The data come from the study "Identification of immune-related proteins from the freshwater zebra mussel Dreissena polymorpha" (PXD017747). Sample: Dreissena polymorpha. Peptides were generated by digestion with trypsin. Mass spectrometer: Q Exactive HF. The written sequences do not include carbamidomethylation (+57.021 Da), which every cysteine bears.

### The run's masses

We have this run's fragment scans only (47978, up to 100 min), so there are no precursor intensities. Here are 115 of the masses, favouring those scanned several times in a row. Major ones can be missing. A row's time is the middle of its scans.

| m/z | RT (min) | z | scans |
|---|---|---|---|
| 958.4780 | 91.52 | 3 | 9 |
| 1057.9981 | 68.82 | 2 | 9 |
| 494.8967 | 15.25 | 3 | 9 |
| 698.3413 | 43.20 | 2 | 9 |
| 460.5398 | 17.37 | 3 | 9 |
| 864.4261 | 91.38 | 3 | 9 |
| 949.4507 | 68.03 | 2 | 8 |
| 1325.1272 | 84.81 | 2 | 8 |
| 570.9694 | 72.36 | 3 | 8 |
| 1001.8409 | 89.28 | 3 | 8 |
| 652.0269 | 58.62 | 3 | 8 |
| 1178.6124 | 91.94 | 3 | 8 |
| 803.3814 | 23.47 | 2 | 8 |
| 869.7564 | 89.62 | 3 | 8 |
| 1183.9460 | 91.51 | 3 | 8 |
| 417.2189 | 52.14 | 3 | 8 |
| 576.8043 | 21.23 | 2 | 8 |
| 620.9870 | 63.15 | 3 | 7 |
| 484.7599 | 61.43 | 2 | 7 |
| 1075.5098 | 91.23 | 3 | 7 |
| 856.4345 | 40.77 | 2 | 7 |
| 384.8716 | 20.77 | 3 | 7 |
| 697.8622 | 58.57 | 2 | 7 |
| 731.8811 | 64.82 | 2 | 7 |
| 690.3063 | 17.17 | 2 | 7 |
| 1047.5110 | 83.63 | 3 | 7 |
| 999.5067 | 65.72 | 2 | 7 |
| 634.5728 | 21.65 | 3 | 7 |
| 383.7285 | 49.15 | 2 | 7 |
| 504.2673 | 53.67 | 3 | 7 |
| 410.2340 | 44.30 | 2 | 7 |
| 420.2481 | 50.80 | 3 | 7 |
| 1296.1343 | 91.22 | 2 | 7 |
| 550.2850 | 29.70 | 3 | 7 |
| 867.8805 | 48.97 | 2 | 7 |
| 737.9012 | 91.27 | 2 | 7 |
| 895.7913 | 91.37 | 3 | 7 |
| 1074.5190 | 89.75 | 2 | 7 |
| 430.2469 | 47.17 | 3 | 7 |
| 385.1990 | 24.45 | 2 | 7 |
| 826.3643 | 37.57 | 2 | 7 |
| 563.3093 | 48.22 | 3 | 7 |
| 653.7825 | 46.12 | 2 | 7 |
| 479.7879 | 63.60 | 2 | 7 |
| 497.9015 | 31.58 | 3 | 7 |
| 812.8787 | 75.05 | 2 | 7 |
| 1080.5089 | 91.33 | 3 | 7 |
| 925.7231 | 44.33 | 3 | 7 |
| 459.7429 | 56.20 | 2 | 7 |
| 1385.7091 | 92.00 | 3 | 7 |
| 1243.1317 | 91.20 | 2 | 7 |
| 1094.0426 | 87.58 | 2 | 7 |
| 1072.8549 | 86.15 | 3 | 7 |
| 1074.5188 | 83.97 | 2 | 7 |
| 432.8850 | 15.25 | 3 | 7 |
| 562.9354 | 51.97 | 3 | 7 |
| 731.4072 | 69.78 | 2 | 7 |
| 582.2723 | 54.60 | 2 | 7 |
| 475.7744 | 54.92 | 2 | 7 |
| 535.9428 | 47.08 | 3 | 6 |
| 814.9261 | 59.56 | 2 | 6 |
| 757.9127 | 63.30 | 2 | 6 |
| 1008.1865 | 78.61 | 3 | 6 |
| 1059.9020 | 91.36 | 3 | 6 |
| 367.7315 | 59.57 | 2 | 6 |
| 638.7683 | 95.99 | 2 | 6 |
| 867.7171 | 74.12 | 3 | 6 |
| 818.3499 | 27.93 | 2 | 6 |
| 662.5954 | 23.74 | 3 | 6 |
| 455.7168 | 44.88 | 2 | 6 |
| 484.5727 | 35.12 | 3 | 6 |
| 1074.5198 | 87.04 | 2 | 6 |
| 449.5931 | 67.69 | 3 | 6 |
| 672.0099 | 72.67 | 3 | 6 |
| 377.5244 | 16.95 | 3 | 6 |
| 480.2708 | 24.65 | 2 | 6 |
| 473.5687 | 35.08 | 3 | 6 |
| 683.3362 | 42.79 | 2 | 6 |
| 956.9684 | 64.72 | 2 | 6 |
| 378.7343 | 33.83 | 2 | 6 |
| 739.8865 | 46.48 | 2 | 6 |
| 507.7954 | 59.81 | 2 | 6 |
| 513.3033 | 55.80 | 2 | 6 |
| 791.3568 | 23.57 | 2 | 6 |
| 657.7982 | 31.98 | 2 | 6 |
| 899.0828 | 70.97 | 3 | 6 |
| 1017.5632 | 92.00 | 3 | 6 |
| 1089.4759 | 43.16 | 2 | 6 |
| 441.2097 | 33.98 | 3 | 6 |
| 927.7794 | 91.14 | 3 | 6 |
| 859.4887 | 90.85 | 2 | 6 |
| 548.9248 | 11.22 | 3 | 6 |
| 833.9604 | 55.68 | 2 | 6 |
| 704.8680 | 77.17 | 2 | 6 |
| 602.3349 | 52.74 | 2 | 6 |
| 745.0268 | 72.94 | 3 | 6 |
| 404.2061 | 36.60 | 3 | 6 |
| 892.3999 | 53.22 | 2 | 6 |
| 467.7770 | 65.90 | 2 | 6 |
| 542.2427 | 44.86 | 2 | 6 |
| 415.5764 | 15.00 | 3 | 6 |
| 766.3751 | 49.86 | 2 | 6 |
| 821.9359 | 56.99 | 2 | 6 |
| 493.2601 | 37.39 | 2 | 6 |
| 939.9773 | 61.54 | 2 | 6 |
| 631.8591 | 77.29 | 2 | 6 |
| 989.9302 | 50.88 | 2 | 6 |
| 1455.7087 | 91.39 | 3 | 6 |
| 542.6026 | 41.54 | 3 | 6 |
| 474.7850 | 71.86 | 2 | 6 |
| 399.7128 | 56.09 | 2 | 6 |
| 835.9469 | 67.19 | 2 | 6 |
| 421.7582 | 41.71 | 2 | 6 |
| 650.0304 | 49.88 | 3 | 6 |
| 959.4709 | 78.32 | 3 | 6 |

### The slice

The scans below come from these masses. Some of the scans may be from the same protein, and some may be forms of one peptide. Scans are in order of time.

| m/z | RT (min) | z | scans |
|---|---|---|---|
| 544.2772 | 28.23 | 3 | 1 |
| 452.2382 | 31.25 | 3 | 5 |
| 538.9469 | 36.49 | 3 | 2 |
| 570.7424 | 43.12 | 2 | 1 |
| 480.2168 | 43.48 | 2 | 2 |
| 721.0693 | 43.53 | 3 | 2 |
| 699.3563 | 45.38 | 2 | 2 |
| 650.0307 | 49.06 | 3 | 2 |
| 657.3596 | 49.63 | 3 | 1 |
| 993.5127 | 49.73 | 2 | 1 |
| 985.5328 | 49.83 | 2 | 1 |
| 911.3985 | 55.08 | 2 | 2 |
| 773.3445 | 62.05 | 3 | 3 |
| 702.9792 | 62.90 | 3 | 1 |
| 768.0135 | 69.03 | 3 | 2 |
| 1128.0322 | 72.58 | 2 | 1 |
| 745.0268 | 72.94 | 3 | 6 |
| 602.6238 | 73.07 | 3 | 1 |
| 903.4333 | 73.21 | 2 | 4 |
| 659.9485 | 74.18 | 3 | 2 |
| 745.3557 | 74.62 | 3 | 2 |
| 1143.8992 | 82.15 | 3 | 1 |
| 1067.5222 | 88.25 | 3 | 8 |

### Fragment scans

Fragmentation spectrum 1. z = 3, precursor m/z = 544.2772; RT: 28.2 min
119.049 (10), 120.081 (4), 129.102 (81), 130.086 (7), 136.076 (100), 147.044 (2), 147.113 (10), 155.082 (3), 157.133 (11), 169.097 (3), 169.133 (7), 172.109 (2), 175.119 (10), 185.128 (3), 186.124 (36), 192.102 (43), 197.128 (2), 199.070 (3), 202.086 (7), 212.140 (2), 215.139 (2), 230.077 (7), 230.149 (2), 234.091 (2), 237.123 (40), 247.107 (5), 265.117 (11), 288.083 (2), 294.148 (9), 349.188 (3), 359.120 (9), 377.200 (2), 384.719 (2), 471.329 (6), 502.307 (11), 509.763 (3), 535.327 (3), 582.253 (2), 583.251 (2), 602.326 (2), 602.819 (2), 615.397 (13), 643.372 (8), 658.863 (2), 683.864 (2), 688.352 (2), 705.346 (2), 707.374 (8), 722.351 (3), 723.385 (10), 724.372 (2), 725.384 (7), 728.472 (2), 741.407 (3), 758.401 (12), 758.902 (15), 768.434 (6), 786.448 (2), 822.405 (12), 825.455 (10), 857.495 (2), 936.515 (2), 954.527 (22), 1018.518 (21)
Candidates, best first:
* YTYGKPVN[Deamidated]GDLKM[Oxidation]K, confident, 99%
Protein: Alpha-2-macroglobulin (DPMN_107739, A0A9D4K7I7)
Explained peaks: 147.113 [y1]; 294.148 [y2]; 535.327 [y4]; 707.374 [y6]; 822.405 [y7]; 1018.518 [y9]; 509.763 [y9^2]; 602.326 [y11^2]; 683.864 [y12^2]; 265.117 [b2]; 129.102 [y1-18]; 130.086 [y1-17]; 230.149 [y2-64]; 471.329 [y4-64]; 643.372 [y6-64]; 758.401 [y7-64]; 954.527 [y9-64]; 725.384 [y13-18^2]; 247.107 [b2-18]; 237.123 [a2]; 288.083 [int. N[Deamidated]GD]; 349.188 [int. YGK]; 136.076 [Imm-Y]

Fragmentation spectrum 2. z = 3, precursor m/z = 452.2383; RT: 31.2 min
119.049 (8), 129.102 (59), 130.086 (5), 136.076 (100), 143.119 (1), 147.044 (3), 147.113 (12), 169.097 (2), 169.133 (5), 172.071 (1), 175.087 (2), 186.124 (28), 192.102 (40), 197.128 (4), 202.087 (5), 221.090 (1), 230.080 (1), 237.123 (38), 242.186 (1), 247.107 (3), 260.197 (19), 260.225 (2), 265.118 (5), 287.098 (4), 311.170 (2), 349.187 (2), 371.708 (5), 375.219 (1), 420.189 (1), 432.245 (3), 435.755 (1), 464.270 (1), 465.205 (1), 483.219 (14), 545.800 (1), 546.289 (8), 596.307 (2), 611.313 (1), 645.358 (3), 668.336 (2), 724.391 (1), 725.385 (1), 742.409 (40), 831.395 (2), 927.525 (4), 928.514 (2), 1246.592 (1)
Against scan 1, this peptide measures about 276.12 Da lighter. Recurring here: scan 1's b2 and y1. Moved by the same mass, divided by the ion's charge: scan 1's y7 to 546.289 (y5 here), y9 to 742.409 (y7 here), y9^2 to 371.708 (y7^2 here), y11^2 to 464.270 (y9^2 here), y12^2 to 545.800 (y10^2 here).
Candidates, best first:
* YTYGKPVNGDLK, confident, 99%
Protein: Alpha-2-macroglobulin (DPMN_107739, A0A9D4K7I7)
Explained peaks: 147.113 [y1]; 260.197 [y2]; 375.219 [y3]; 432.245 [y4]; 546.289 [y5]; 645.358 [y6]; 742.409 [y7]; 371.708 [y7^2]; 435.755 [y8^2]; 927.525 [y9]; 464.270 [y9^2]; 545.800 [y10^2]; 265.118 [b2]; 129.102 [y1-18]; 130.086 [y1-17]; 242.186 [y2-18]; 724.391 [y7-18]; 725.385 [y7-17]; 247.107 [b2-18]; 237.123 [a2]; 169.133 [int. PV-28]; 172.071 [int. NG]; 186.124 [int. GK]; 197.128 [int. PV]; 221.090 [int. YG]; 287.098 [int. NGD]; 311.170 [int. PVN]; 349.187 [int. YGK]; 483.219 [int. PVNGD]; 596.307 [int. PVNGDL]; 136.076 [Imm-Y]

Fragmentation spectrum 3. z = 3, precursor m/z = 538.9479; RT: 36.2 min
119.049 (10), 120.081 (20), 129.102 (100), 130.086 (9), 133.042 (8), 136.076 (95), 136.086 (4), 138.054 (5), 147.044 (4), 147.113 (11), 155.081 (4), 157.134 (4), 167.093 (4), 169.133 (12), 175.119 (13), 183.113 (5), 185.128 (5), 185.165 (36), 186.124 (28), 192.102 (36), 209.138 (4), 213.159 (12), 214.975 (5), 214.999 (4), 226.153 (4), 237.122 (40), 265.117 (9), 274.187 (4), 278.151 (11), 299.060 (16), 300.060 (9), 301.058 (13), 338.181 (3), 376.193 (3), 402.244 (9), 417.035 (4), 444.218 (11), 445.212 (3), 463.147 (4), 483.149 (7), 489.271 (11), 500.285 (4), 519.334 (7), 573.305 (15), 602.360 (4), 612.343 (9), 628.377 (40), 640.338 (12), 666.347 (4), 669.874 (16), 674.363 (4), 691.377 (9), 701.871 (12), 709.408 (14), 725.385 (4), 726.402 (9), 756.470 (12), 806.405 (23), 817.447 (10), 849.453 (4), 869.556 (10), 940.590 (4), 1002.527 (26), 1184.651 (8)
Against scan 1, the neutral mass is about 15.99 Da lighter. Recurring here: scan 1's b2 and y1. Shifted by that mass: that scan's y2 to 278.151, y4 to 519.334, y6 to 691.377, y7 to 806.405, y9 to 1002.527.
Candidates, best first:
* YTYGKPVN[Deamidated]GDLKMK, confident, 99%
Protein: Alpha-2-macroglobulin (DPMN_107739, A0A9D4K7I7)
Explained peaks: 147.113 [y1]; 278.151 [y2]; 519.334 [y4]; 691.377 [y6]; 806.405 [y7]; 1002.527 [y9]; 265.117 [b2]; 129.102 [y1-18]; 130.086 [y1-17]; 237.122 [a2]; 136.076 [Imm-Y]

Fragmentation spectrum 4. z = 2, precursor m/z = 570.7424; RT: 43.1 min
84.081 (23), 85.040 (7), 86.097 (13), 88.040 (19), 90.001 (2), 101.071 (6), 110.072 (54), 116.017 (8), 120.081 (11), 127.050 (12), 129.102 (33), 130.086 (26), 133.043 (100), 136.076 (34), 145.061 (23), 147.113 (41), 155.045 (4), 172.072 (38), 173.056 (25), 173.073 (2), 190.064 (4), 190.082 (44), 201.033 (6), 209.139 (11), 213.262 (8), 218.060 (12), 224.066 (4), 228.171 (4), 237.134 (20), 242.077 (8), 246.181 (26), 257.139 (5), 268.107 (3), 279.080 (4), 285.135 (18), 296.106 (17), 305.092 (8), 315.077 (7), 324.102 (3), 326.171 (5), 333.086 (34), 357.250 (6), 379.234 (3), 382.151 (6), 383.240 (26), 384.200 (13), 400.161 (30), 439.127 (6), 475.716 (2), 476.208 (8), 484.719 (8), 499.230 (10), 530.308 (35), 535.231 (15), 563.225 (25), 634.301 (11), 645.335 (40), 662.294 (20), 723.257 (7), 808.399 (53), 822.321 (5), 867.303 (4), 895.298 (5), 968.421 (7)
Candidates, best first:
* DGCYDFHVK, confident, 99%
Protein: Alpha-2-macroglobulin (DPMN_107739, A0A9D4K7I7)
Explained peaks: 147.113 [y1]; 246.181 [y2]; 383.240 [y3]; 530.308 [y4]; 645.335 [y5]; 808.399 [y6]; 968.421 [y7]; 484.719 [y7^2]; 173.056 [b2]; 333.086 [b3]; 895.298 [b7]; 129.102 [y1-18]; 130.086 [y1-17]; 228.171 [y2-18]; 475.716 [y7-18^2]; 476.208 [y7-17^2]; 155.045 [b2-18]; 315.077 [b3-18]; 88.040 [a1]; 145.061 [a2]; 305.092 [a3]; 867.303 [a7]; 190.064 [int. GC-28]; 209.139 [int. HV-28]; 218.060 [int. GC]; 237.134 [int. HV]; 257.139 [int. FH-28]; 285.135 [int. FH]; 296.106 [int. CY-28]; 324.102 [int. CY]; 384.200 [int. FHV]; 400.161 [int. DFH]; 439.127 [int. CYD]; 499.230 [int. DFHV]; 563.225 [int. YDFH]; 84.081 [Imm-K-17]; 110.072 [Imm-H]; 120.081 [Imm-F]; 133.043 [Imm-C(cam)]; 136.076 [Imm-Y]

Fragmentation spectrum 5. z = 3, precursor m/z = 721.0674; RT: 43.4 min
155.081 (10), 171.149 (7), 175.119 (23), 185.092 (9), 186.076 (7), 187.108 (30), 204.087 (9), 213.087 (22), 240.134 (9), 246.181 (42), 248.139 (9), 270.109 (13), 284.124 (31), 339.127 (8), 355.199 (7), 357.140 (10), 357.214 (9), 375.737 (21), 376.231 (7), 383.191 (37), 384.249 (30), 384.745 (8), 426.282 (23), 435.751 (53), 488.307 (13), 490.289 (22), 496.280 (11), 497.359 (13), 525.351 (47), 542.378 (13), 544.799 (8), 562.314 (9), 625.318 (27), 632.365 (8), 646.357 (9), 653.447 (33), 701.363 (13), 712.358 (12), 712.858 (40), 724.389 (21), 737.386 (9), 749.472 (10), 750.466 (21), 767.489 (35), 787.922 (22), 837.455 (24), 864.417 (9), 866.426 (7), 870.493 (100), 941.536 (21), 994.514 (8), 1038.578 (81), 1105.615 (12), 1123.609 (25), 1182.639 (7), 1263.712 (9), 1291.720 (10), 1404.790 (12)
Candidates, best first:
* GRVIVKNPDGSPAPGEVIEVK, fairly confident, 90%
Protein: Alpha-2-macroglobulin (DPMN_107739, A0A9D4K7I7)
Explained peaks: 246.181 [y2]; 488.307 [y4]; 870.493 [y8]; 435.751 [y8^2]; 941.536 [y9]; 1038.578 [y10]; 1182.639 [y12]; 426.282 [b4]; 525.351 [b5]; 653.447 [b6]; 767.489 [b7]; 384.249 [b7^2]; 490.289 [b9^2]; 1123.609 [b11]; 562.314 [b11^2]; 1291.720 [b13]; 646.357 [b13^2]; 787.922 [b16^2]; 837.455 [b17^2]; 357.214 [y3-18]; 749.472 [b7-18]; 750.466 [b7-17]; 375.737 [b7-17^2]; 1105.615 [b11-18]; 497.359 [a5]; 1263.712 [a13]; 155.081 [int. PG]; 185.092 [int. SP]; 213.087 [int. PD]; 270.109 [int. PDG]; 284.124 [int. PGE]; 357.140 [int. PDGS]; 383.191 [int. PGEV]; 496.280 [int. PGEVI]; 625.318 [int. PGEVIE]

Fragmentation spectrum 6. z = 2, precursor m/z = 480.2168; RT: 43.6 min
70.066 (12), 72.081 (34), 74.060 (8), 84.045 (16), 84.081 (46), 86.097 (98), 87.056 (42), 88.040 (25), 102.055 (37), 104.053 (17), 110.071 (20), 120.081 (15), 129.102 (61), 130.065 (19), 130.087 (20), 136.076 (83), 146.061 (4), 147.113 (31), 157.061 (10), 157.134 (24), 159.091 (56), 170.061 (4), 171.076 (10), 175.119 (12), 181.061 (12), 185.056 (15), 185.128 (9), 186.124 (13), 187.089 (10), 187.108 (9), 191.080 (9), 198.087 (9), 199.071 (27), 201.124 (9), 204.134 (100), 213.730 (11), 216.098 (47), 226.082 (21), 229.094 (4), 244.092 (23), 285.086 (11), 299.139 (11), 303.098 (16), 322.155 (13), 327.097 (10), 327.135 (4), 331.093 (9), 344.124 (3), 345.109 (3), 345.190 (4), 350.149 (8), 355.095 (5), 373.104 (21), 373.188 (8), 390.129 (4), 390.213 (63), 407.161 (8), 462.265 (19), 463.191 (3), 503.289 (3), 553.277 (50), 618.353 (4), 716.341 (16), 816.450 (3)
Candidates, best first:
* NEYYWGK, confident, 99%
Protein: Alpha-2-macroglobulin (DPMN_107739, A0A9D4K7I7)
Explained peaks: 147.113 [y1]; 204.134 [y2]; 390.213 [y3]; 553.277 [y4]; 716.341 [y5]; 244.092 [b2]; 407.161 [b3]; 129.102 [y1-18]; 130.087 [y1-17]; 186.124 [y2-18]; 187.108 [y2-17]; 373.188 [y3-17]; 226.082 [b2-18]; 390.129 [b3-17]; 87.056 [a1]; 216.098 [a2]; 299.139 [int. YY-28]; 322.155 [int. YW-28]; 327.135 [int. YY]; 350.149 [int. YW]; 84.045 [Imm-E-18]; 84.081 [Imm-K-17]; 102.055 [Imm-E]; 136.076 [Imm-Y]; 159.091 [Imm-W]

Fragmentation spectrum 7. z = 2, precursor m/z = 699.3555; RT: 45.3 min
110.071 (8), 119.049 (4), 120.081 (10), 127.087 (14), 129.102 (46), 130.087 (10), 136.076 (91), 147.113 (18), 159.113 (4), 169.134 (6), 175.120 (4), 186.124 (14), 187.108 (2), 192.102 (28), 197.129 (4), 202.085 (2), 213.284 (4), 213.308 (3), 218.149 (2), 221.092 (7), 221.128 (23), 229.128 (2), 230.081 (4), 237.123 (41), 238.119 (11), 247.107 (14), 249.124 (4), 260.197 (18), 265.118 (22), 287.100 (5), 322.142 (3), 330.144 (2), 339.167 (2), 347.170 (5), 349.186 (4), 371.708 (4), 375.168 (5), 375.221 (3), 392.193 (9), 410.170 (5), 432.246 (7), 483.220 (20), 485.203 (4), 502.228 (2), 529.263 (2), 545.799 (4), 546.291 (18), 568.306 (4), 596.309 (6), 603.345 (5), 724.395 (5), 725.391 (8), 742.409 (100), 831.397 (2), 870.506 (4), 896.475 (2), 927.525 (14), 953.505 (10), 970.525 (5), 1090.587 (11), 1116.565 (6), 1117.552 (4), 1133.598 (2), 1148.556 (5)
Against scan 2, this peptide measures about 43.00 Da heavier. Recurring here: scan 2's b2, y1, y2, y3, y4, y5, y7 and y7^2. Shifted by that mass: scan 2's y9 to 970.525.
Candidates, best first:
* YTYGK[Carbamyl]PVNGDLK, fairly confident, 90%
Protein: Alpha-2-macroglobulin (DPMN_107739, A0A9D4K7I7)
Explained peaks: 147.113 [y1]; 260.197 [y2]; 375.221 [y3]; 432.246 [y4]; 546.291 [y5]; 742.409 [y7]; 371.708 [y7^2]; 970.525 [y9]; 1133.598 [y10]; 265.118 [b2]; 485.203 [b4]; 129.102 [y1-18]; 130.087 [y1-17]; 529.263 [y5-17]; 724.395 [y7-18]; 896.475 [y8-17]; 953.505 [y9-17]; 1116.565 [y10-17]; 247.107 [b2-18]; 410.170 [b3-18]; 237.123 [a2]; 169.134 [int. PV-28]; 197.129 [int. PV]; 221.092 [int. YG]; 229.128 [int. GK[Carbamyl]]; 287.100 [int. NGD]; 322.142 [int. TYG]; 392.193 [int. YGK[Carbamyl]]; 483.220 [int. PVNGD]; 136.076 [Imm-Y]

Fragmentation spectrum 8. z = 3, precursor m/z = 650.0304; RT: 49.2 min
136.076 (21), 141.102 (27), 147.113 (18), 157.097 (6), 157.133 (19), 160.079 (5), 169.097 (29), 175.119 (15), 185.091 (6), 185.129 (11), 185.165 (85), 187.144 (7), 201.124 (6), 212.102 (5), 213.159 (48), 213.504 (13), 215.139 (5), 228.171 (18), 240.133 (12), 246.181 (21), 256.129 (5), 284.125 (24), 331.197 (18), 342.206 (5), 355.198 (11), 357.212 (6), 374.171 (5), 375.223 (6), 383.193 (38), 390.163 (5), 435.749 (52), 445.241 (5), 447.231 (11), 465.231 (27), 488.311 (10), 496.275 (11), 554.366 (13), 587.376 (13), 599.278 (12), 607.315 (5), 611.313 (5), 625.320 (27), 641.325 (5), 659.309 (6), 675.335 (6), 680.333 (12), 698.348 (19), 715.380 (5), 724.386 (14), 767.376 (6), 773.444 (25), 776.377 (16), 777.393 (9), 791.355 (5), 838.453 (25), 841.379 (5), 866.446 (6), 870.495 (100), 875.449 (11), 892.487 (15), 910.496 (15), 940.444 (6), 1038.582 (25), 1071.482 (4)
Against scan 5, the neutral mass is about 213.11 Da lighter. The peaks in common include that scan's y2, y4, y8, y8^2 and y10. Moved by the same mass: that scan's b7 to 554.366 (b5 here), b11 to 910.496 (b9 here).
Candidates, best first:
* VIVKNPDGSPAPGEVIEVK, confident, 99%
Protein: Alpha-2-macroglobulin (DPMN_107739, A0A9D4K7I7)
Explained peaks: 147.113 [y1]; 246.181 [y2]; 375.223 [y3]; 488.311 [y4]; 587.376 [y5]; 773.444 [y7]; 870.495 [y8]; 435.749 [y8^2]; 1038.582 [y10]; 213.159 [b2]; 554.366 [b5]; 910.496 [b9]; 357.212 [y3-18]; 892.487 [b9-18]; 185.165 [a2]; 141.102 [int. PA-28]; 157.097 [int. SP-28]; 169.097 [int. PA]; 185.091 [int. SP]; 212.102 [int. NP]; 256.129 [int. SPA]; 284.125 [int. PGE]; 383.193 [int. PGEV]; 496.275 [int. PGEVI]; 625.320 [int. PGEVIE]
Likely co-fragmented peptide: VKYGYDDVMVTTENPSK [z=3] - 228.171 [b2]; 331.197 [y3]; 445.241 [y4]; 675.335 [y6]; 776.377 [y7]; 875.449 [y8]; 940.444 [b8]; 1071.482 [b9]

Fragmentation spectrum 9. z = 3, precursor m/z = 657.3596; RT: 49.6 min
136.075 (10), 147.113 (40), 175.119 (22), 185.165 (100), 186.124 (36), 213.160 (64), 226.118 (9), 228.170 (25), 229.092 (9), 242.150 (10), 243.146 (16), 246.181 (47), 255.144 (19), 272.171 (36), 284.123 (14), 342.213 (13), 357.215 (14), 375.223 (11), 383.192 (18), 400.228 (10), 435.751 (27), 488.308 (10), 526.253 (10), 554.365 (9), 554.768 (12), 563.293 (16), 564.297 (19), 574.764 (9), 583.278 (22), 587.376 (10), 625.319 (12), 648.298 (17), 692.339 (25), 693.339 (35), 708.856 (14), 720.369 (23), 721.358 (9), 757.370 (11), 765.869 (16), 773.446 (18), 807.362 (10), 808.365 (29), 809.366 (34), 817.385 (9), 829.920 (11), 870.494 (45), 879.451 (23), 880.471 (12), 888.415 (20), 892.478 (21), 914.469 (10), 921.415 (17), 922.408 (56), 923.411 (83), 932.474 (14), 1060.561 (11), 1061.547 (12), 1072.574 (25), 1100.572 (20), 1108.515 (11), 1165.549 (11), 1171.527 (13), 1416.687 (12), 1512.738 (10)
Candidates, best first: unassigned

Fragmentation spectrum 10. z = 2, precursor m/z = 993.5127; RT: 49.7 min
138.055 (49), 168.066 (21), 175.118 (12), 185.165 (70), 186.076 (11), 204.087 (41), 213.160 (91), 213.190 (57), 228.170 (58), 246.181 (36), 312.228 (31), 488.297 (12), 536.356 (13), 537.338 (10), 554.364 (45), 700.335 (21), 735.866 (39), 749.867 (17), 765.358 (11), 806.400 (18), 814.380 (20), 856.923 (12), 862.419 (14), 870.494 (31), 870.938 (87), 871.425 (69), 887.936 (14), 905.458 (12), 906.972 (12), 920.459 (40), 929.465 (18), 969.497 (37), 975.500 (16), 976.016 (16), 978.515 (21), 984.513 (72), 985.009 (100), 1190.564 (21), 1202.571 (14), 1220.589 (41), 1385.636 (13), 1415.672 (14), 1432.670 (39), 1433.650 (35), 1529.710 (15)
Relative to scan 8, the neutral mass is about 37.94 Da heavier. Recurring here: that scan's b2, b5 and y2.
Candidates, best first:
* VIVKNPDGSPAPGEVIEVK, carrying a calcium ion in place of two protons (+37.947 Da) at an undetermined site, fairly confident, 90%
Protein: Alpha-2-macroglobulin (DPMN_107739, A0A9D4K7I7)
Explained peaks: 246.181 [y2]; 1220.589 [y12]; 1432.670 [y14]; 213.160 [b2]; 312.228 [b3]; 554.364 [b5]; 700.335 [b14^2]; 749.867 [b15^2]; 806.400 [b16^2]; 870.938 [b17^2]; 920.459 [b18^2]; 228.170 [y2-18]; 1202.571 [y12-18]; 1529.710 [y15-17]; 765.358 [y15-17^2]; 536.356 [b5-18]; 537.338 [b5-17]; 862.419 [b17-17^2]; 185.165 [a2]; 984.513 [precursor-18^2]; 985.009 [precursor-17^2]

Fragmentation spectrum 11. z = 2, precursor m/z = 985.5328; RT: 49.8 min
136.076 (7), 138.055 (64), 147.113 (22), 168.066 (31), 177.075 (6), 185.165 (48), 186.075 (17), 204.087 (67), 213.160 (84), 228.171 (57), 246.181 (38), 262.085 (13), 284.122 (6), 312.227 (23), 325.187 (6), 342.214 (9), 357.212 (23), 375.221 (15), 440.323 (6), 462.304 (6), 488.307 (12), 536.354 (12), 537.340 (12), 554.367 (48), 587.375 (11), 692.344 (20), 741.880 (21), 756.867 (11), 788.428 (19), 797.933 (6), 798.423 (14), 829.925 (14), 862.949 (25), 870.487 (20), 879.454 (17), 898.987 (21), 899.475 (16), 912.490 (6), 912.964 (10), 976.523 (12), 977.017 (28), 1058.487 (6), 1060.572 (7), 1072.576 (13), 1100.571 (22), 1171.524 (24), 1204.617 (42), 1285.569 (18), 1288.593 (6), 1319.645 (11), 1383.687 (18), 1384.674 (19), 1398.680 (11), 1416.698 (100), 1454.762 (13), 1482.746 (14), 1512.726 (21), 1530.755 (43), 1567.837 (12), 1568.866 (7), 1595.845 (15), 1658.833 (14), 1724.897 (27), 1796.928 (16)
Candidates, best first: no confident match

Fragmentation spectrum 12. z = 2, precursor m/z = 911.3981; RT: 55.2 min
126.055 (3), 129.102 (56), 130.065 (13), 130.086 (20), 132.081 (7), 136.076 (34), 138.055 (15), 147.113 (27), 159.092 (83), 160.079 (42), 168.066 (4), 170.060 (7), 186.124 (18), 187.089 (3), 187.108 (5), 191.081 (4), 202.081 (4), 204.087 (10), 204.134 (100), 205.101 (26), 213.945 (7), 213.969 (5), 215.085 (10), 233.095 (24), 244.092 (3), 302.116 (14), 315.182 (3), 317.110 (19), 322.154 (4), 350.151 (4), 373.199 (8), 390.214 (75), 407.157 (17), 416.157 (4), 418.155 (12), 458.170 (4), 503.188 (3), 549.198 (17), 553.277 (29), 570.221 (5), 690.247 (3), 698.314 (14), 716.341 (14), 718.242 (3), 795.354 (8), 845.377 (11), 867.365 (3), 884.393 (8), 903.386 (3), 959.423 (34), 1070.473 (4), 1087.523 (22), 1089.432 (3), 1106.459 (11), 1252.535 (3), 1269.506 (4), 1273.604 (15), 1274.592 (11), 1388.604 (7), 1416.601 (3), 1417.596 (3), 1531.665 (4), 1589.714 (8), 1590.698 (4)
Relative to scan 6, this peptide measures about 862.36 Da heavier. Shared peaks include scan 6's y1, y2, y3, y4 and y5. Moved by the same mass: that scan's b2 to 1106.459 (b9 here), b3 to 1269.506 (b10 here).
Candidates, best first:
* MTSNDWKNEYYWGK, confident, 99%
Protein: Alpha-2-macroglobulin (DPMN_107739, A0A9D4K7I7)
Explained peaks: 147.113 [y1]; 204.134 [y2]; 390.214 [y3]; 553.277 [y4]; 716.341 [y5]; 845.377 [y6]; 959.423 [y7]; 1087.523 [y8]; 1273.604 [y9]; 1589.714 [y12]; 795.354 [y12^2]; 233.095 [b2]; 549.198 [b5]; 1106.459 [b9]; 1269.506 [b10]; 129.102 [y1-18]; 130.086 [y1-17]; 186.124 [y2-18]; 187.108 [y2-17]; 215.085 [b2-18]; 302.116 [b3-18]; 416.157 [b4-18]; 718.242 [b6-17]; 1089.432 [b9-17]; 205.101 [a2]; 202.081 [int. SN]; 244.092 [int. NE]; 315.182 [int. WK]; 317.110 [int. SND]; 322.154 [int. YW-28]; 350.151 [int. YW]; 407.157 [int. NEY]; 418.155 [int. TSND]; 503.188 [int. SNDW]; 570.221 [int. NEYY]; 136.076 [Imm-Y]; 159.092 [Imm-W]

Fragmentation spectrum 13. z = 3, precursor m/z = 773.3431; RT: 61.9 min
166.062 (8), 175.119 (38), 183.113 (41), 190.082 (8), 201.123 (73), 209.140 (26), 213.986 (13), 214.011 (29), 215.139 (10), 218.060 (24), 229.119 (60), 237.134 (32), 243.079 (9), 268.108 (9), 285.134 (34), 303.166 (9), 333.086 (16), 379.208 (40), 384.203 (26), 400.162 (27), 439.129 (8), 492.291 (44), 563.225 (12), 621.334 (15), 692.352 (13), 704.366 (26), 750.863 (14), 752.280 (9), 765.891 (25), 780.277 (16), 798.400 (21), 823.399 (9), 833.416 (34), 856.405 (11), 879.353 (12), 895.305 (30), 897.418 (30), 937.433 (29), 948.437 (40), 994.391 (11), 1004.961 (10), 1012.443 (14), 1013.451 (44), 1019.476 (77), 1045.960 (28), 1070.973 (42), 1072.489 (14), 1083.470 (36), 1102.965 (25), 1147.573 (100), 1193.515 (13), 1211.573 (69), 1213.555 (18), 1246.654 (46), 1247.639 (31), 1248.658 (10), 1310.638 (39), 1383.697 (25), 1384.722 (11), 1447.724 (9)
Candidates, best first:
* IDGCYDFHVKADEM[Oxidation]ELGFR, confident, 99%
Protein: Alpha-2-macroglobulin (DPMN_107739, A0A9D4K7I7)
Explained peaks: 175.119 [y1]; 379.208 [y3]; 492.291 [y4]; 621.334 [y5]; 897.418 [y7]; 1012.443 [y8]; 1083.470 [y9]; 1211.573 [y10]; 1310.638 [y11]; 1447.724 [y12]; 1102.965 [y18^2]; 229.119 [b2]; 833.416 [y7-64]; 948.437 [y8-64]; 1019.476 [y9-64]; 1147.573 [y10-64]; 1383.697 [y12-64]; 1070.973 [y18-64^2]; 201.123 [a2]; 333.086 [int. DGC]; 384.203 [int. FHV]; 400.162 [int. DFH]; 439.129 [int. CYD]; 563.225 [int. YDFH]

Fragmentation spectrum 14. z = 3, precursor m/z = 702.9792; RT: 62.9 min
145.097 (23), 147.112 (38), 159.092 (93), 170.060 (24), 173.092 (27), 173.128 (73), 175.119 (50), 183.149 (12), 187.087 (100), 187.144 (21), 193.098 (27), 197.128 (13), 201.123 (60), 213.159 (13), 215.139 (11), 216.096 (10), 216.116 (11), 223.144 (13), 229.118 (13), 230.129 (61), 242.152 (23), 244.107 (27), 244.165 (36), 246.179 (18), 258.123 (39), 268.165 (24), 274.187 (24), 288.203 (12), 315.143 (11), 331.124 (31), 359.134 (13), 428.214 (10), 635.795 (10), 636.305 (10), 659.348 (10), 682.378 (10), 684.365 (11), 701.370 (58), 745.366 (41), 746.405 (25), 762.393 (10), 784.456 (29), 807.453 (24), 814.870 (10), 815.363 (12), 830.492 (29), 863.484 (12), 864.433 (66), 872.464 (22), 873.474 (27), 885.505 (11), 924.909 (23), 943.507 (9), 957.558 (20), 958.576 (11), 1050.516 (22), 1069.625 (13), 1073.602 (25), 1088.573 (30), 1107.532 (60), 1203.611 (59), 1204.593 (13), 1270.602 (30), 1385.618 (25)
Candidates, best first:
* AWGYGWDYGWYSSSHRK at M+1, confident, 98%
Protein: Alpha-2-macroglobulin (DPMN_107739, A0A9D4K7I7)
Explained peaks: 147.112 [y1]; 701.370 [y6]; 864.433 [y7]; 1050.516 [y8]; 1107.532 [y9]; 1270.602 [y10]; 635.795 [y10^2]; 1385.618 [y11]; 814.870 [y13^2]; 924.909 [y15^2]; 258.123 [b2]; 315.143 [b3]; 230.129 [a2]; 359.134 [int. GWD]; 159.092 [Imm-W]

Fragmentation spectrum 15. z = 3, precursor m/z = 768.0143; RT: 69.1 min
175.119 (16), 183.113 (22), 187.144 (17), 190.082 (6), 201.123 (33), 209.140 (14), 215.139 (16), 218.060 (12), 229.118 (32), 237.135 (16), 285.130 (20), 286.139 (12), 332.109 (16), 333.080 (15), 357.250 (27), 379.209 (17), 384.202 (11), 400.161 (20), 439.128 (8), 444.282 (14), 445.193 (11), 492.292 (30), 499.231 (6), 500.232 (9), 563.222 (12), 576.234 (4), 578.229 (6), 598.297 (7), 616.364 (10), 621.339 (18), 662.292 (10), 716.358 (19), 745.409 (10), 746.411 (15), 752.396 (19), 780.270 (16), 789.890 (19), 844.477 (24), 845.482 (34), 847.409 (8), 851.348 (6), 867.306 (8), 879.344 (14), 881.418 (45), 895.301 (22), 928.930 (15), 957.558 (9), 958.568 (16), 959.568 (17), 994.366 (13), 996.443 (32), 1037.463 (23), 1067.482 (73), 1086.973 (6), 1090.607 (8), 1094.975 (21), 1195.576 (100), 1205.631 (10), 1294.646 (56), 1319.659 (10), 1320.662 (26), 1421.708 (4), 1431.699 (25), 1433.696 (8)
Relative to scan 13, this peptide measures about 15.99 Da lighter. Recurring here: scan 13's b2, y1, y3, y4 and y5. Moved by the same mass: that scan's y7 to 881.418, y8 to 996.443, y9 to 1067.482, y10 to 1195.576, y11 to 1294.646.
Candidates, best first:
* IDGCYDFHVKADEMELGFR, confident, 99%
Protein: Alpha-2-macroglobulin (DPMN_107739, A0A9D4K7I7)
Explained peaks: 175.119 [y1]; 379.209 [y3]; 492.292 [y4]; 621.339 [y5]; 881.418 [y7]; 996.443 [y8]; 1067.482 [y9]; 1195.576 [y10]; 598.297 [y10^2]; 1294.646 [y11]; 1431.699 [y12]; 716.358 [y12^2]; 789.890 [y13^2]; 847.409 [y14^2]; 928.930 [y15^2]; 1037.463 [y17^2]; 1094.975 [y18^2]; 229.118 [b2]; 286.139 [b3]; 201.123 [a2]; 209.140 [int. HV-28]; 218.060 [int. GC]; 237.135 [int. HV]; 384.202 [int. FHV]; 400.161 [int. DFH]; 439.128 [int. CYD]; 499.231 [int. DFHV]; 563.222 [int. YDFH]
Likely co-fragmented peptide: LTDDMIVETASPLK [z=2] - 215.139 [b2]; 357.250 [y3]; 444.282 [y4]; 445.193 [b4]; 576.234 [b5]; 616.364 [y6]; 745.409 [y7]; 844.477 [y8]; 957.558 [y9]

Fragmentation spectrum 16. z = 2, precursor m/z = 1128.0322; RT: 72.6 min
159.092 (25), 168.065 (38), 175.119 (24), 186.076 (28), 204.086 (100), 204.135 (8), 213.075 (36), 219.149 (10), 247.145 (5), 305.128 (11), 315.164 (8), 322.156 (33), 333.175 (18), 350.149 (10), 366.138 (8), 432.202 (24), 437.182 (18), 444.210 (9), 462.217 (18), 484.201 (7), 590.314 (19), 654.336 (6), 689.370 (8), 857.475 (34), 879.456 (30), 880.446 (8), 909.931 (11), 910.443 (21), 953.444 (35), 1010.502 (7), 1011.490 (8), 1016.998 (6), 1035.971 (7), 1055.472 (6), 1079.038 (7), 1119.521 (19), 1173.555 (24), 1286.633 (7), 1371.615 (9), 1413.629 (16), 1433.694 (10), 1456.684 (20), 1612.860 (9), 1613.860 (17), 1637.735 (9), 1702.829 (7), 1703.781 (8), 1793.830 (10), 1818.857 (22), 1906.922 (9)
Candidates, best first: unassigned

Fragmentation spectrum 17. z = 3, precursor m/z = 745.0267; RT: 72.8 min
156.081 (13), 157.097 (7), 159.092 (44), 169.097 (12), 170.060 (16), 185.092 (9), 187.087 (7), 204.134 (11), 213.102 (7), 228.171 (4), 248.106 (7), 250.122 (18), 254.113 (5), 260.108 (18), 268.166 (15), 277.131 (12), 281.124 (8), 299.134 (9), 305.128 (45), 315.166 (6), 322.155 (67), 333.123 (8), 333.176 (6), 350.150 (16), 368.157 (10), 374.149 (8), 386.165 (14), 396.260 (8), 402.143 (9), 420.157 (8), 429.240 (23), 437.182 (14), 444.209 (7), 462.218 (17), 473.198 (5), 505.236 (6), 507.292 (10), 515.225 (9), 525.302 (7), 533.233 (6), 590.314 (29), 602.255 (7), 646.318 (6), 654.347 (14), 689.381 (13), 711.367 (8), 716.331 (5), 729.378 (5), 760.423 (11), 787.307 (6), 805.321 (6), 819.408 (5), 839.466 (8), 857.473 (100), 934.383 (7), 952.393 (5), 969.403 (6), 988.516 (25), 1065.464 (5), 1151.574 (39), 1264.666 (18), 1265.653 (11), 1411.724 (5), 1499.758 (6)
Candidates, best first:
* WYSPSNSFIYMPAVKEEGK, confident, 99%
Protein: Alpha-2-macroglobulin (DPMN_107739, A0A9D4K7I7)
Explained peaks: 204.134 [y2]; 333.176 [y3]; 462.218 [y4]; 590.314 [y5]; 689.381 [y6]; 760.423 [y7]; 857.473 [y8]; 429.240 [y8^2]; 988.516 [y9]; 1151.574 [y10]; 1264.666 [y11]; 1411.724 [y12]; 350.150 [b2]; 437.182 [b3]; 969.403 [b8]; 315.166 [y3-18]; 444.209 [y4-18]; 839.466 [y8-18]; 805.321 [b7-17]; 952.393 [b8-17]; 1065.464 [b9-17]; 322.155 [a2]; 157.097 [int. SP-28]; 169.097 [int. PA]; 185.092 [int. SP]; 228.171 [int. VK]; 268.166 [int. PAV]; 281.124 [int. PSN-18]; 299.134 [int. PSN]; 386.165 [int. SPSN]; 396.260 [int. PAVK]; 525.302 [int. PAVKE]; 533.233 [int. PSNSF]; 646.318 [int. PSNSFI]; 654.347 [int. PAVKEE]; 159.092 [Imm-W]

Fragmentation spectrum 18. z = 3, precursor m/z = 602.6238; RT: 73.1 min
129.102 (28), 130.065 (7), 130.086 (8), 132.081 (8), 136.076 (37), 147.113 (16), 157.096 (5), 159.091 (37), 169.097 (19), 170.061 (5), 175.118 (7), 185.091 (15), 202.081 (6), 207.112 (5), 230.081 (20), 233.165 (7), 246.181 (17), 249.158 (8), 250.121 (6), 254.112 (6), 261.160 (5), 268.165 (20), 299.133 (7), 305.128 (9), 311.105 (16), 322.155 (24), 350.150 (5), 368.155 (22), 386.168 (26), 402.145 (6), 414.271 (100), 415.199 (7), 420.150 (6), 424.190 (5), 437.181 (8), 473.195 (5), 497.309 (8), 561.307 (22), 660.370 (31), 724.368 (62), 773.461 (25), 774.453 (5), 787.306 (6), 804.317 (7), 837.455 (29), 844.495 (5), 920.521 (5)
Compared with scan 17, the neutral mass is about 427.21 Da lighter. Shared peaks include that scan's b2 and b3. Moved by the same mass: scan 17's y9 to 561.307 (y5 here), y10 to 724.368 (y6 here), y11 to 837.455 (y7 here).
Candidates, best first:
* WYSPSNSFIYM[Oxidation]PAVK, confident, 99%
Protein: Alpha-2-macroglobulin (DPMN_107739, A0A9D4K7I7)
Explained peaks: 147.113 [y1]; 246.181 [y2]; 414.271 [y4]; 561.307 [y5]; 724.368 [y6]; 837.455 [y7]; 350.150 [b2]; 437.181 [b3]; 129.102 [y1-18]; 130.086 [y1-17]; 497.309 [y5-64]; 660.370 [y6-64]; 773.461 [y7-64]; 920.521 [y8-64]; 322.155 [a2]; 157.096 [int. SP-28]; 169.097 [int. PA]; 185.091 [int. SP]; 202.081 [int. SN]; 233.165 [int. FI-28]; 261.160 [int. FI]; 268.165 [int. PAV]; 299.133 [int. PSN]; 311.105 [int. YM[Oxidation]]; 386.168 [int. SPSN]; 415.199 [int. M[Oxidation]PAV]; 424.190 [int. IYM[Oxidation]]; 136.076 [Imm-Y]; 159.091 [Imm-W]

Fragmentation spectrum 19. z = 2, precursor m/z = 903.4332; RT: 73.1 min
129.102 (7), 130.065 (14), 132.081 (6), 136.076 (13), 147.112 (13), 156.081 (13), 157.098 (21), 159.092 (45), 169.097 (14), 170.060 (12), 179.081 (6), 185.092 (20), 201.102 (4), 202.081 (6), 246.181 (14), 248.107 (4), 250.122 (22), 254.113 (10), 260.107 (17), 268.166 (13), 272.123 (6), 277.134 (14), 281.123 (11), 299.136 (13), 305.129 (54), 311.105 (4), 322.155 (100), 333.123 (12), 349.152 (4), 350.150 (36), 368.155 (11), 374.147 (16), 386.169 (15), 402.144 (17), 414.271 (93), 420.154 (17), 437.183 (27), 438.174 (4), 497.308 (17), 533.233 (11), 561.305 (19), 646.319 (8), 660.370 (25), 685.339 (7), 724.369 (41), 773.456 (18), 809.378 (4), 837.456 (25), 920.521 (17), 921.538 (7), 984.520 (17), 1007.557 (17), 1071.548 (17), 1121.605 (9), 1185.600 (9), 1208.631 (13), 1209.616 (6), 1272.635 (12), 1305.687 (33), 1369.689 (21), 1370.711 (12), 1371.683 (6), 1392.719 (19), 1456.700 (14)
The same neutral mass as scan 18, at another charge and at about the same time. Shared peaks include scan 18's b2, b3, y1, y2, y4, y5, y6 and y7.
Candidates, best first:
* WYSPSNSFIYM[Oxidation]PAVK, confident, 99%
Protein: Alpha-2-macroglobulin (DPMN_107739, A0A9D4K7I7)
Explained peaks: 147.112 [y1]; 246.181 [y2]; 414.271 [y4]; 561.305 [y5]; 724.369 [y6]; 837.456 [y7]; 984.520 [y8]; 1071.548 [y9]; 1185.600 [y10]; 1272.635 [y11]; 1369.689 [y12]; 685.339 [y12^2]; 1456.700 [y13]; 350.150 [b2]; 437.183 [b3]; 129.102 [y1-18]; 497.308 [y5-64]; 660.370 [y6-64]; 773.456 [y7-64]; 920.521 [y8-64]; 1007.557 [y9-64]; 1121.605 [y10-64]; 1208.631 [y11-64]; 1305.687 [y12-64]; 1392.719 [y13-64]; 322.155 [a2]; 157.098 [int. SP-28]; 169.097 [int. PA]; 185.092 [int. SP]; 202.081 [int. SN]; 254.113 [int. SPS-18]; 268.166 [int. PAV]; 272.123 [int. SPS]; 281.123 [int. PSN-18]; 299.136 [int. PSN]; 311.105 [int. YM[Oxidation]]; 349.152 [int. NSF]; 386.169 [int. SPSN]; 533.233 [int. PSNSF]; 646.319 [int. PSNSFI]; 136.076 [Imm-Y]; 159.092 [Imm-W]

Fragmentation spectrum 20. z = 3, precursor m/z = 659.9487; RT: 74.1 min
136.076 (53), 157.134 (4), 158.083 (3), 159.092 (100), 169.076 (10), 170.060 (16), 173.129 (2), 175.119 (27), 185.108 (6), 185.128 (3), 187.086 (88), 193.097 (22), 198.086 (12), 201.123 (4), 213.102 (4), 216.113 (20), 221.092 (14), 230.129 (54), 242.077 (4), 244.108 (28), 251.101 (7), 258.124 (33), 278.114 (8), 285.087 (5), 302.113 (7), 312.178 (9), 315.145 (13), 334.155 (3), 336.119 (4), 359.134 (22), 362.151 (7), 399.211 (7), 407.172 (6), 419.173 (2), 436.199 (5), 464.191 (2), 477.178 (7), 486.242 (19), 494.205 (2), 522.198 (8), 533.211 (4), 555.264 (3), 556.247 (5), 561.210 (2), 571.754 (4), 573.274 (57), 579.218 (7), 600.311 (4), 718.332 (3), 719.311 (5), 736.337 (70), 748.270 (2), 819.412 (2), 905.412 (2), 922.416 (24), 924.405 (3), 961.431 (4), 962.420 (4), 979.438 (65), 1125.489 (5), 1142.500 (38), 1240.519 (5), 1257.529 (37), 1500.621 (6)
Candidates, best first:
* AWGYGWDYGWYSSSHR, confident, 98%
Protein: Alpha-2-macroglobulin (DPMN_107739, A0A9D4K7I7)
Explained peaks: 175.119 [y1]; 312.178 [y2]; 399.211 [y3]; 486.242 [y4]; 573.274 [y5]; 736.337 [y6]; 922.416 [y7]; 979.438 [y8]; 1142.500 [y9]; 571.754 [y9^2]; 1257.529 [y10]; 1500.621 [y12]; 258.124 [b2]; 315.145 [b3]; 555.264 [y5-18]; 556.247 [y5-17]; 718.332 [y6-18]; 719.311 [y6-17]; 961.431 [y8-18]; 962.420 [y8-17]; 230.129 [a2]; 193.097 [int. GY-28]; 216.113 [int. WG-28]; 221.092 [int. GY]; 244.108 [int. WG]; 251.101 [int. YS]; 278.114 [int. GYG]; 302.113 [int. WD]; 336.119 [int. DYG]; 359.134 [int. GWD]; 407.172 [int. WGY]; 464.191 [int. WGYG]; 494.205 [int. GWYS]; 522.198 [int. YGWD]; 136.076 [Imm-Y]; 159.092 [Imm-W]

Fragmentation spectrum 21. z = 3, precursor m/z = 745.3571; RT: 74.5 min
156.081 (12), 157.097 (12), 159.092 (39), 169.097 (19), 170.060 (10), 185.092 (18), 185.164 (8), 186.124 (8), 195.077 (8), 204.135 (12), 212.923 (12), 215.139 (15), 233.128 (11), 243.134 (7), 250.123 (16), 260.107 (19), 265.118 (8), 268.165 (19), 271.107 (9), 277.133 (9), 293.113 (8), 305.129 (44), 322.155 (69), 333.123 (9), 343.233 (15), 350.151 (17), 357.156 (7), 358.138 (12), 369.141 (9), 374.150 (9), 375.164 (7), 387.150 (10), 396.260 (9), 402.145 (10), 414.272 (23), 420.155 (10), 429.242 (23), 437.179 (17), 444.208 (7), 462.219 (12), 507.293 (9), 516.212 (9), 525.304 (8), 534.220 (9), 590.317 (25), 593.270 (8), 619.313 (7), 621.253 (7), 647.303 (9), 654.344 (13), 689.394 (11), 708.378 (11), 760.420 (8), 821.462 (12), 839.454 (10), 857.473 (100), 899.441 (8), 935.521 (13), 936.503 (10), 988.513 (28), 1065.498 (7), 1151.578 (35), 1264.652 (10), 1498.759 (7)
Compared with scan 17, the neutral mass is about 0.99 Da heavier. Shared peaks include scan 17's y4, y5, y7, y8, y8^2, y9, y10 and y11.
Candidates, best first:
* WYSPSN[Deamidated]SFIYMPAVKEEGK, fairly confident, 90%
* WYSPSNSFIYMPAVKEEGK at M+1, doubtful, 5%
Either deamidation, or the instrument picked a heavier isotope.
Protein: Alpha-2-macroglobulin (DPMN_107739, A0A9D4K7I7)
Explained peaks for the first candidate: 204.135 [y2]; 462.219 [y4]; 590.317 [y5]; 760.420 [y7]; 857.473 [y8]; 429.242 [y8^2]; 988.513 [y9]; 1151.578 [y10]; 1264.652 [y11]; 1498.759 [y13]; 899.441 [y16^2]; 350.151 [b2]; 437.179 [b3]; 186.124 [y2-18]; 444.208 [y4-18]; 839.454 [y8-18]; 322.155 [a2]; 157.097 [int. SP-28]; 169.097 [int. PA]; 185.092 [int. SP]; 268.165 [int. PAV]; 387.150 [int. SPSN[Deamidated]]; 396.260 [int. PAVK]; 525.304 [int. PAVKE]; 534.220 [int. PSN[Deamidated]SF]; 647.303 [int. PSN[Deamidated]SFI]; 654.344 [int. PAVKEE]; 159.092 [Imm-W]

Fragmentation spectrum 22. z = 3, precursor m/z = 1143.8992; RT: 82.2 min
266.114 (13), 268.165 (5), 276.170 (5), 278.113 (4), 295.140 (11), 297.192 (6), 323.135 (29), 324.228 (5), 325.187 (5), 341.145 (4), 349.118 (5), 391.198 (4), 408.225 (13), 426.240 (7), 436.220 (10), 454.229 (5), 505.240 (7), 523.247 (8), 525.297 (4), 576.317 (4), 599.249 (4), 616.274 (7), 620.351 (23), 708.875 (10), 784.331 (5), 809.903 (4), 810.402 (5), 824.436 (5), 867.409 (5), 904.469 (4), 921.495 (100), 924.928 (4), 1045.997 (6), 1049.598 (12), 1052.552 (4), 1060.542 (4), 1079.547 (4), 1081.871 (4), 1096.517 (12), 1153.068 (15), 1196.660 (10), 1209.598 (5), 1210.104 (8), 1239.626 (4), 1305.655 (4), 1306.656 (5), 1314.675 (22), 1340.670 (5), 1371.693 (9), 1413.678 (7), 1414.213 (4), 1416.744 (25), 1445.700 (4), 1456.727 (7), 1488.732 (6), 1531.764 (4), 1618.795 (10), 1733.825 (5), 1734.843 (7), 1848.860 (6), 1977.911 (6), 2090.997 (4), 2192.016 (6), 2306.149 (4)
Candidates, best first:
* EGPGLSM[Oxidation]NPLLLTLEDDSDGYFKPGFPYKGR, confident, 99%
Protein: Alpha-2-macroglobulin (DPMN_107739, A0A9D4K7I7)
Explained peaks: 620.351 [y5]; 824.436 [y7]; 921.495 [y8]; 1049.598 [y9]; 525.297 [y9^2]; 1196.660 [y10]; 1416.744 [y12]; 708.875 [y12^2]; 1531.764 [y13]; 1618.795 [y14]; 809.903 [y14^2]; 1733.825 [y15]; 867.409 [y15^2]; 1848.860 [y16]; 924.928 [y16^2]; 1977.911 [y17]; 2090.997 [y18]; 1045.997 [y18^2]; 2192.016 [y19]; 1096.517 [y19^2]; 1153.068 [y20^2]; 1209.598 [y21^2]; 1314.675 [y23^2]; 1371.693 [y24^2]; 1488.732 [y26^2]; 1081.871 [y29^3]; 341.145 [b4]; 454.229 [b5]; 904.469 [y8-17]; 1305.655 [y23-18^2]; 1456.727 [y26-64^2]; 266.114 [b3-18]; 323.135 [b4-18]; 436.220 [b5-18]; 523.247 [b6-18]; 784.331 [b8-18]; 1445.700 [b27-17^2]; 268.165 [int. PGL]; 276.170 [int. FK]; 324.228 [int. PLL]; 325.187 [int. NPL]; 349.118 [int. SM[Oxidation]N]; 616.274 [int. PGLSM[Oxidation]N]; 810.402 [y14^2 isotope]; 1210.104 [y21^2 isotope]; 1734.843 [y15 isotope]

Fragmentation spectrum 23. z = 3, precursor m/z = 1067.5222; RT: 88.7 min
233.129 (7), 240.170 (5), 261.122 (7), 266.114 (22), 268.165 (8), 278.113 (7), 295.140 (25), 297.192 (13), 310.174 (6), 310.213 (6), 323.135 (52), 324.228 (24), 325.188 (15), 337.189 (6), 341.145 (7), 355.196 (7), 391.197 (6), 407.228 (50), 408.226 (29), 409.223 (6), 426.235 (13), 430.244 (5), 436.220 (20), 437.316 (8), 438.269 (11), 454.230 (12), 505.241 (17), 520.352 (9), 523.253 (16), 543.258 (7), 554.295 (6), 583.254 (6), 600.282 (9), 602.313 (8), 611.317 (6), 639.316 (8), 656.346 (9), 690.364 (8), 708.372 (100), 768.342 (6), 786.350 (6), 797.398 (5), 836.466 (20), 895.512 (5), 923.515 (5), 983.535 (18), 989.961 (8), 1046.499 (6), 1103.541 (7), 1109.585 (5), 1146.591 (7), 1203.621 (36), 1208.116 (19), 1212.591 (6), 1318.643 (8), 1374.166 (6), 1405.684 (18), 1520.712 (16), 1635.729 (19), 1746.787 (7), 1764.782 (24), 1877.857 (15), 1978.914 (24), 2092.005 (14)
Relative to scan 22, this peptide measures about 229.13 Da lighter. Recurring here: scan 22's b4 and b5. Shifted by that mass, divided by the ion's charge: scan 22's y26^2 to 1374.166 (y24^2 here).
Candidates, best first:
* EGPGLSMNPLLLTLEDDSDGYFKPGFPYK, confident, 99%
Protein: Alpha-2-macroglobulin (DPMN_107739, A0A9D4K7I7)
Explained peaks: 310.174 [y2]; 407.228 [y3]; 554.295 [y4]; 611.317 [y5]; 708.372 [y6]; 836.466 [y7]; 983.535 [y8]; 1146.591 [y9]; 1203.621 [y10]; 602.313 [y10^2]; 1318.643 [y11]; 1405.684 [y12]; 1520.712 [y13]; 1635.729 [y14]; 1764.782 [y15]; 1877.857 [y16]; 1978.914 [y17]; 989.961 [y17^2]; 2092.005 [y18]; 1046.499 [y18^2]; 1208.116 [y21^2]; 1374.166 [y24^2]; 341.145 [b4]; 454.230 [b5]; 786.350 [b8]; 1746.787 [y15-18]; 266.114 [b3-18]; 323.135 [b4-18]; 436.220 [b5-18]; 523.253 [b6-18]; 768.342 [b8-18]; 426.235 [a5]; 233.129 [int. PY-28]; 261.122 [int. PY]; 268.165 [int. PGL]; 324.228 [int. PLL]; 325.188 [int. NPL]; 355.196 [int. PGLS]; 430.244 [int. FKPG]; 438.269 [int. NPLL]; 600.282 [int. PGLSMN]

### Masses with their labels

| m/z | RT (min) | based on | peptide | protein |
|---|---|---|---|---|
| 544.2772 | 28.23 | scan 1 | YTYGKPVN[Deamidated]GDLKM[Oxidation]K | Alpha-2-macroglobulin (A0A9D4K7I7) |
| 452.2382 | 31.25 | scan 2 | YTYGKPVNGDLK | Alpha-2-macroglobulin (A0A9D4K7I7) |
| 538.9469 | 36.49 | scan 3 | YTYGKPVN[Deamidated]GDLKMK | Alpha-2-macroglobulin (A0A9D4K7I7) |
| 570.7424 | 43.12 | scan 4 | DGCYDFHVK | Alpha-2-macroglobulin (A0A9D4K7I7) |
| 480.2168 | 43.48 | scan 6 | NEYYWGK | Alpha-2-macroglobulin (A0A9D4K7I7) |
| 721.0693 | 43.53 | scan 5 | GRVIVKNPDGSPAPGEVIEVK | Alpha-2-macroglobulin (A0A9D4K7I7) |
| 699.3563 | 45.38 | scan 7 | YTYGK[Carbamyl]PVNGDLK | Alpha-2-macroglobulin (A0A9D4K7I7) |
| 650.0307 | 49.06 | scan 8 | VIVKNPDGSPAPGEVIEVK | Alpha-2-macroglobulin (A0A9D4K7I7) |
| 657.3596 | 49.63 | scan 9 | unknown | - |
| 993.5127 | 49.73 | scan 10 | VIVKNPDGSPAPGEVIEVK + a calcium ion in place of two protons (+37.947 Da) (site open) | Alpha-2-macroglobulin (A0A9D4K7I7) |
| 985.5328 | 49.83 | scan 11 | unknown | - |
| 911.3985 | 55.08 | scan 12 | MTSNDWKNEYYWGK | Alpha-2-macroglobulin (A0A9D4K7I7) |
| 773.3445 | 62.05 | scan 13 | IDGCYDFHVKADEM[Oxidation]ELGFR | Alpha-2-macroglobulin (A0A9D4K7I7) |
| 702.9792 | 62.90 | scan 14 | AWGYGWDYGWYSSSHRK at M+1 | Alpha-2-macroglobulin (A0A9D4K7I7) |
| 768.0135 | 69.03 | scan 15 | IDGCYDFHVKADEMELGFR | Alpha-2-macroglobulin (A0A9D4K7I7) |
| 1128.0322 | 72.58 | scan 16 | unknown | - |
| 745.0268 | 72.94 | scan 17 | WYSPSNSFIYMPAVKEEGK | Alpha-2-macroglobulin (A0A9D4K7I7) |
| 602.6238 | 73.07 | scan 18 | WYSPSNSFIYM[Oxidation]PAVK | Alpha-2-macroglobulin (A0A9D4K7I7) |
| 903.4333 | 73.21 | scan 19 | WYSPSNSFIYM[Oxidation]PAVK | Alpha-2-macroglobulin (A0A9D4K7I7) |
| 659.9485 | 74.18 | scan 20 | AWGYGWDYGWYSSSHR | Alpha-2-macroglobulin (A0A9D4K7I7) |
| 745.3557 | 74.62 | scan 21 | WYSPSN[Deamidated]SFIYMPAVKEEGK | Alpha-2-macroglobulin (A0A9D4K7I7) |
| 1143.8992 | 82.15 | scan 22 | EGPGLSM[Oxidation]NPLLLTLEDDSDGYFKPGFPYKGR | Alpha-2-macroglobulin (A0A9D4K7I7) |
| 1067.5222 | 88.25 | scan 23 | EGPGLSMNPLLLTLEDDSDGYFKPGFPYK | Alpha-2-macroglobulin (A0A9D4K7I7) |

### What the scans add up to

- Scans 1, 2, 3, 4, 5, 6, 7, 8, 10, 12, 13, 14, 15, 17, 18, 19, 20, 21, 22 and 23: 14 peptides of Alpha-2-macroglobulin (DPMN_107739, A0A9D4K7I7). These scans cover residues 272-285, 290-306, 317-335, 363-426 and 486-504 of its 1786 residues.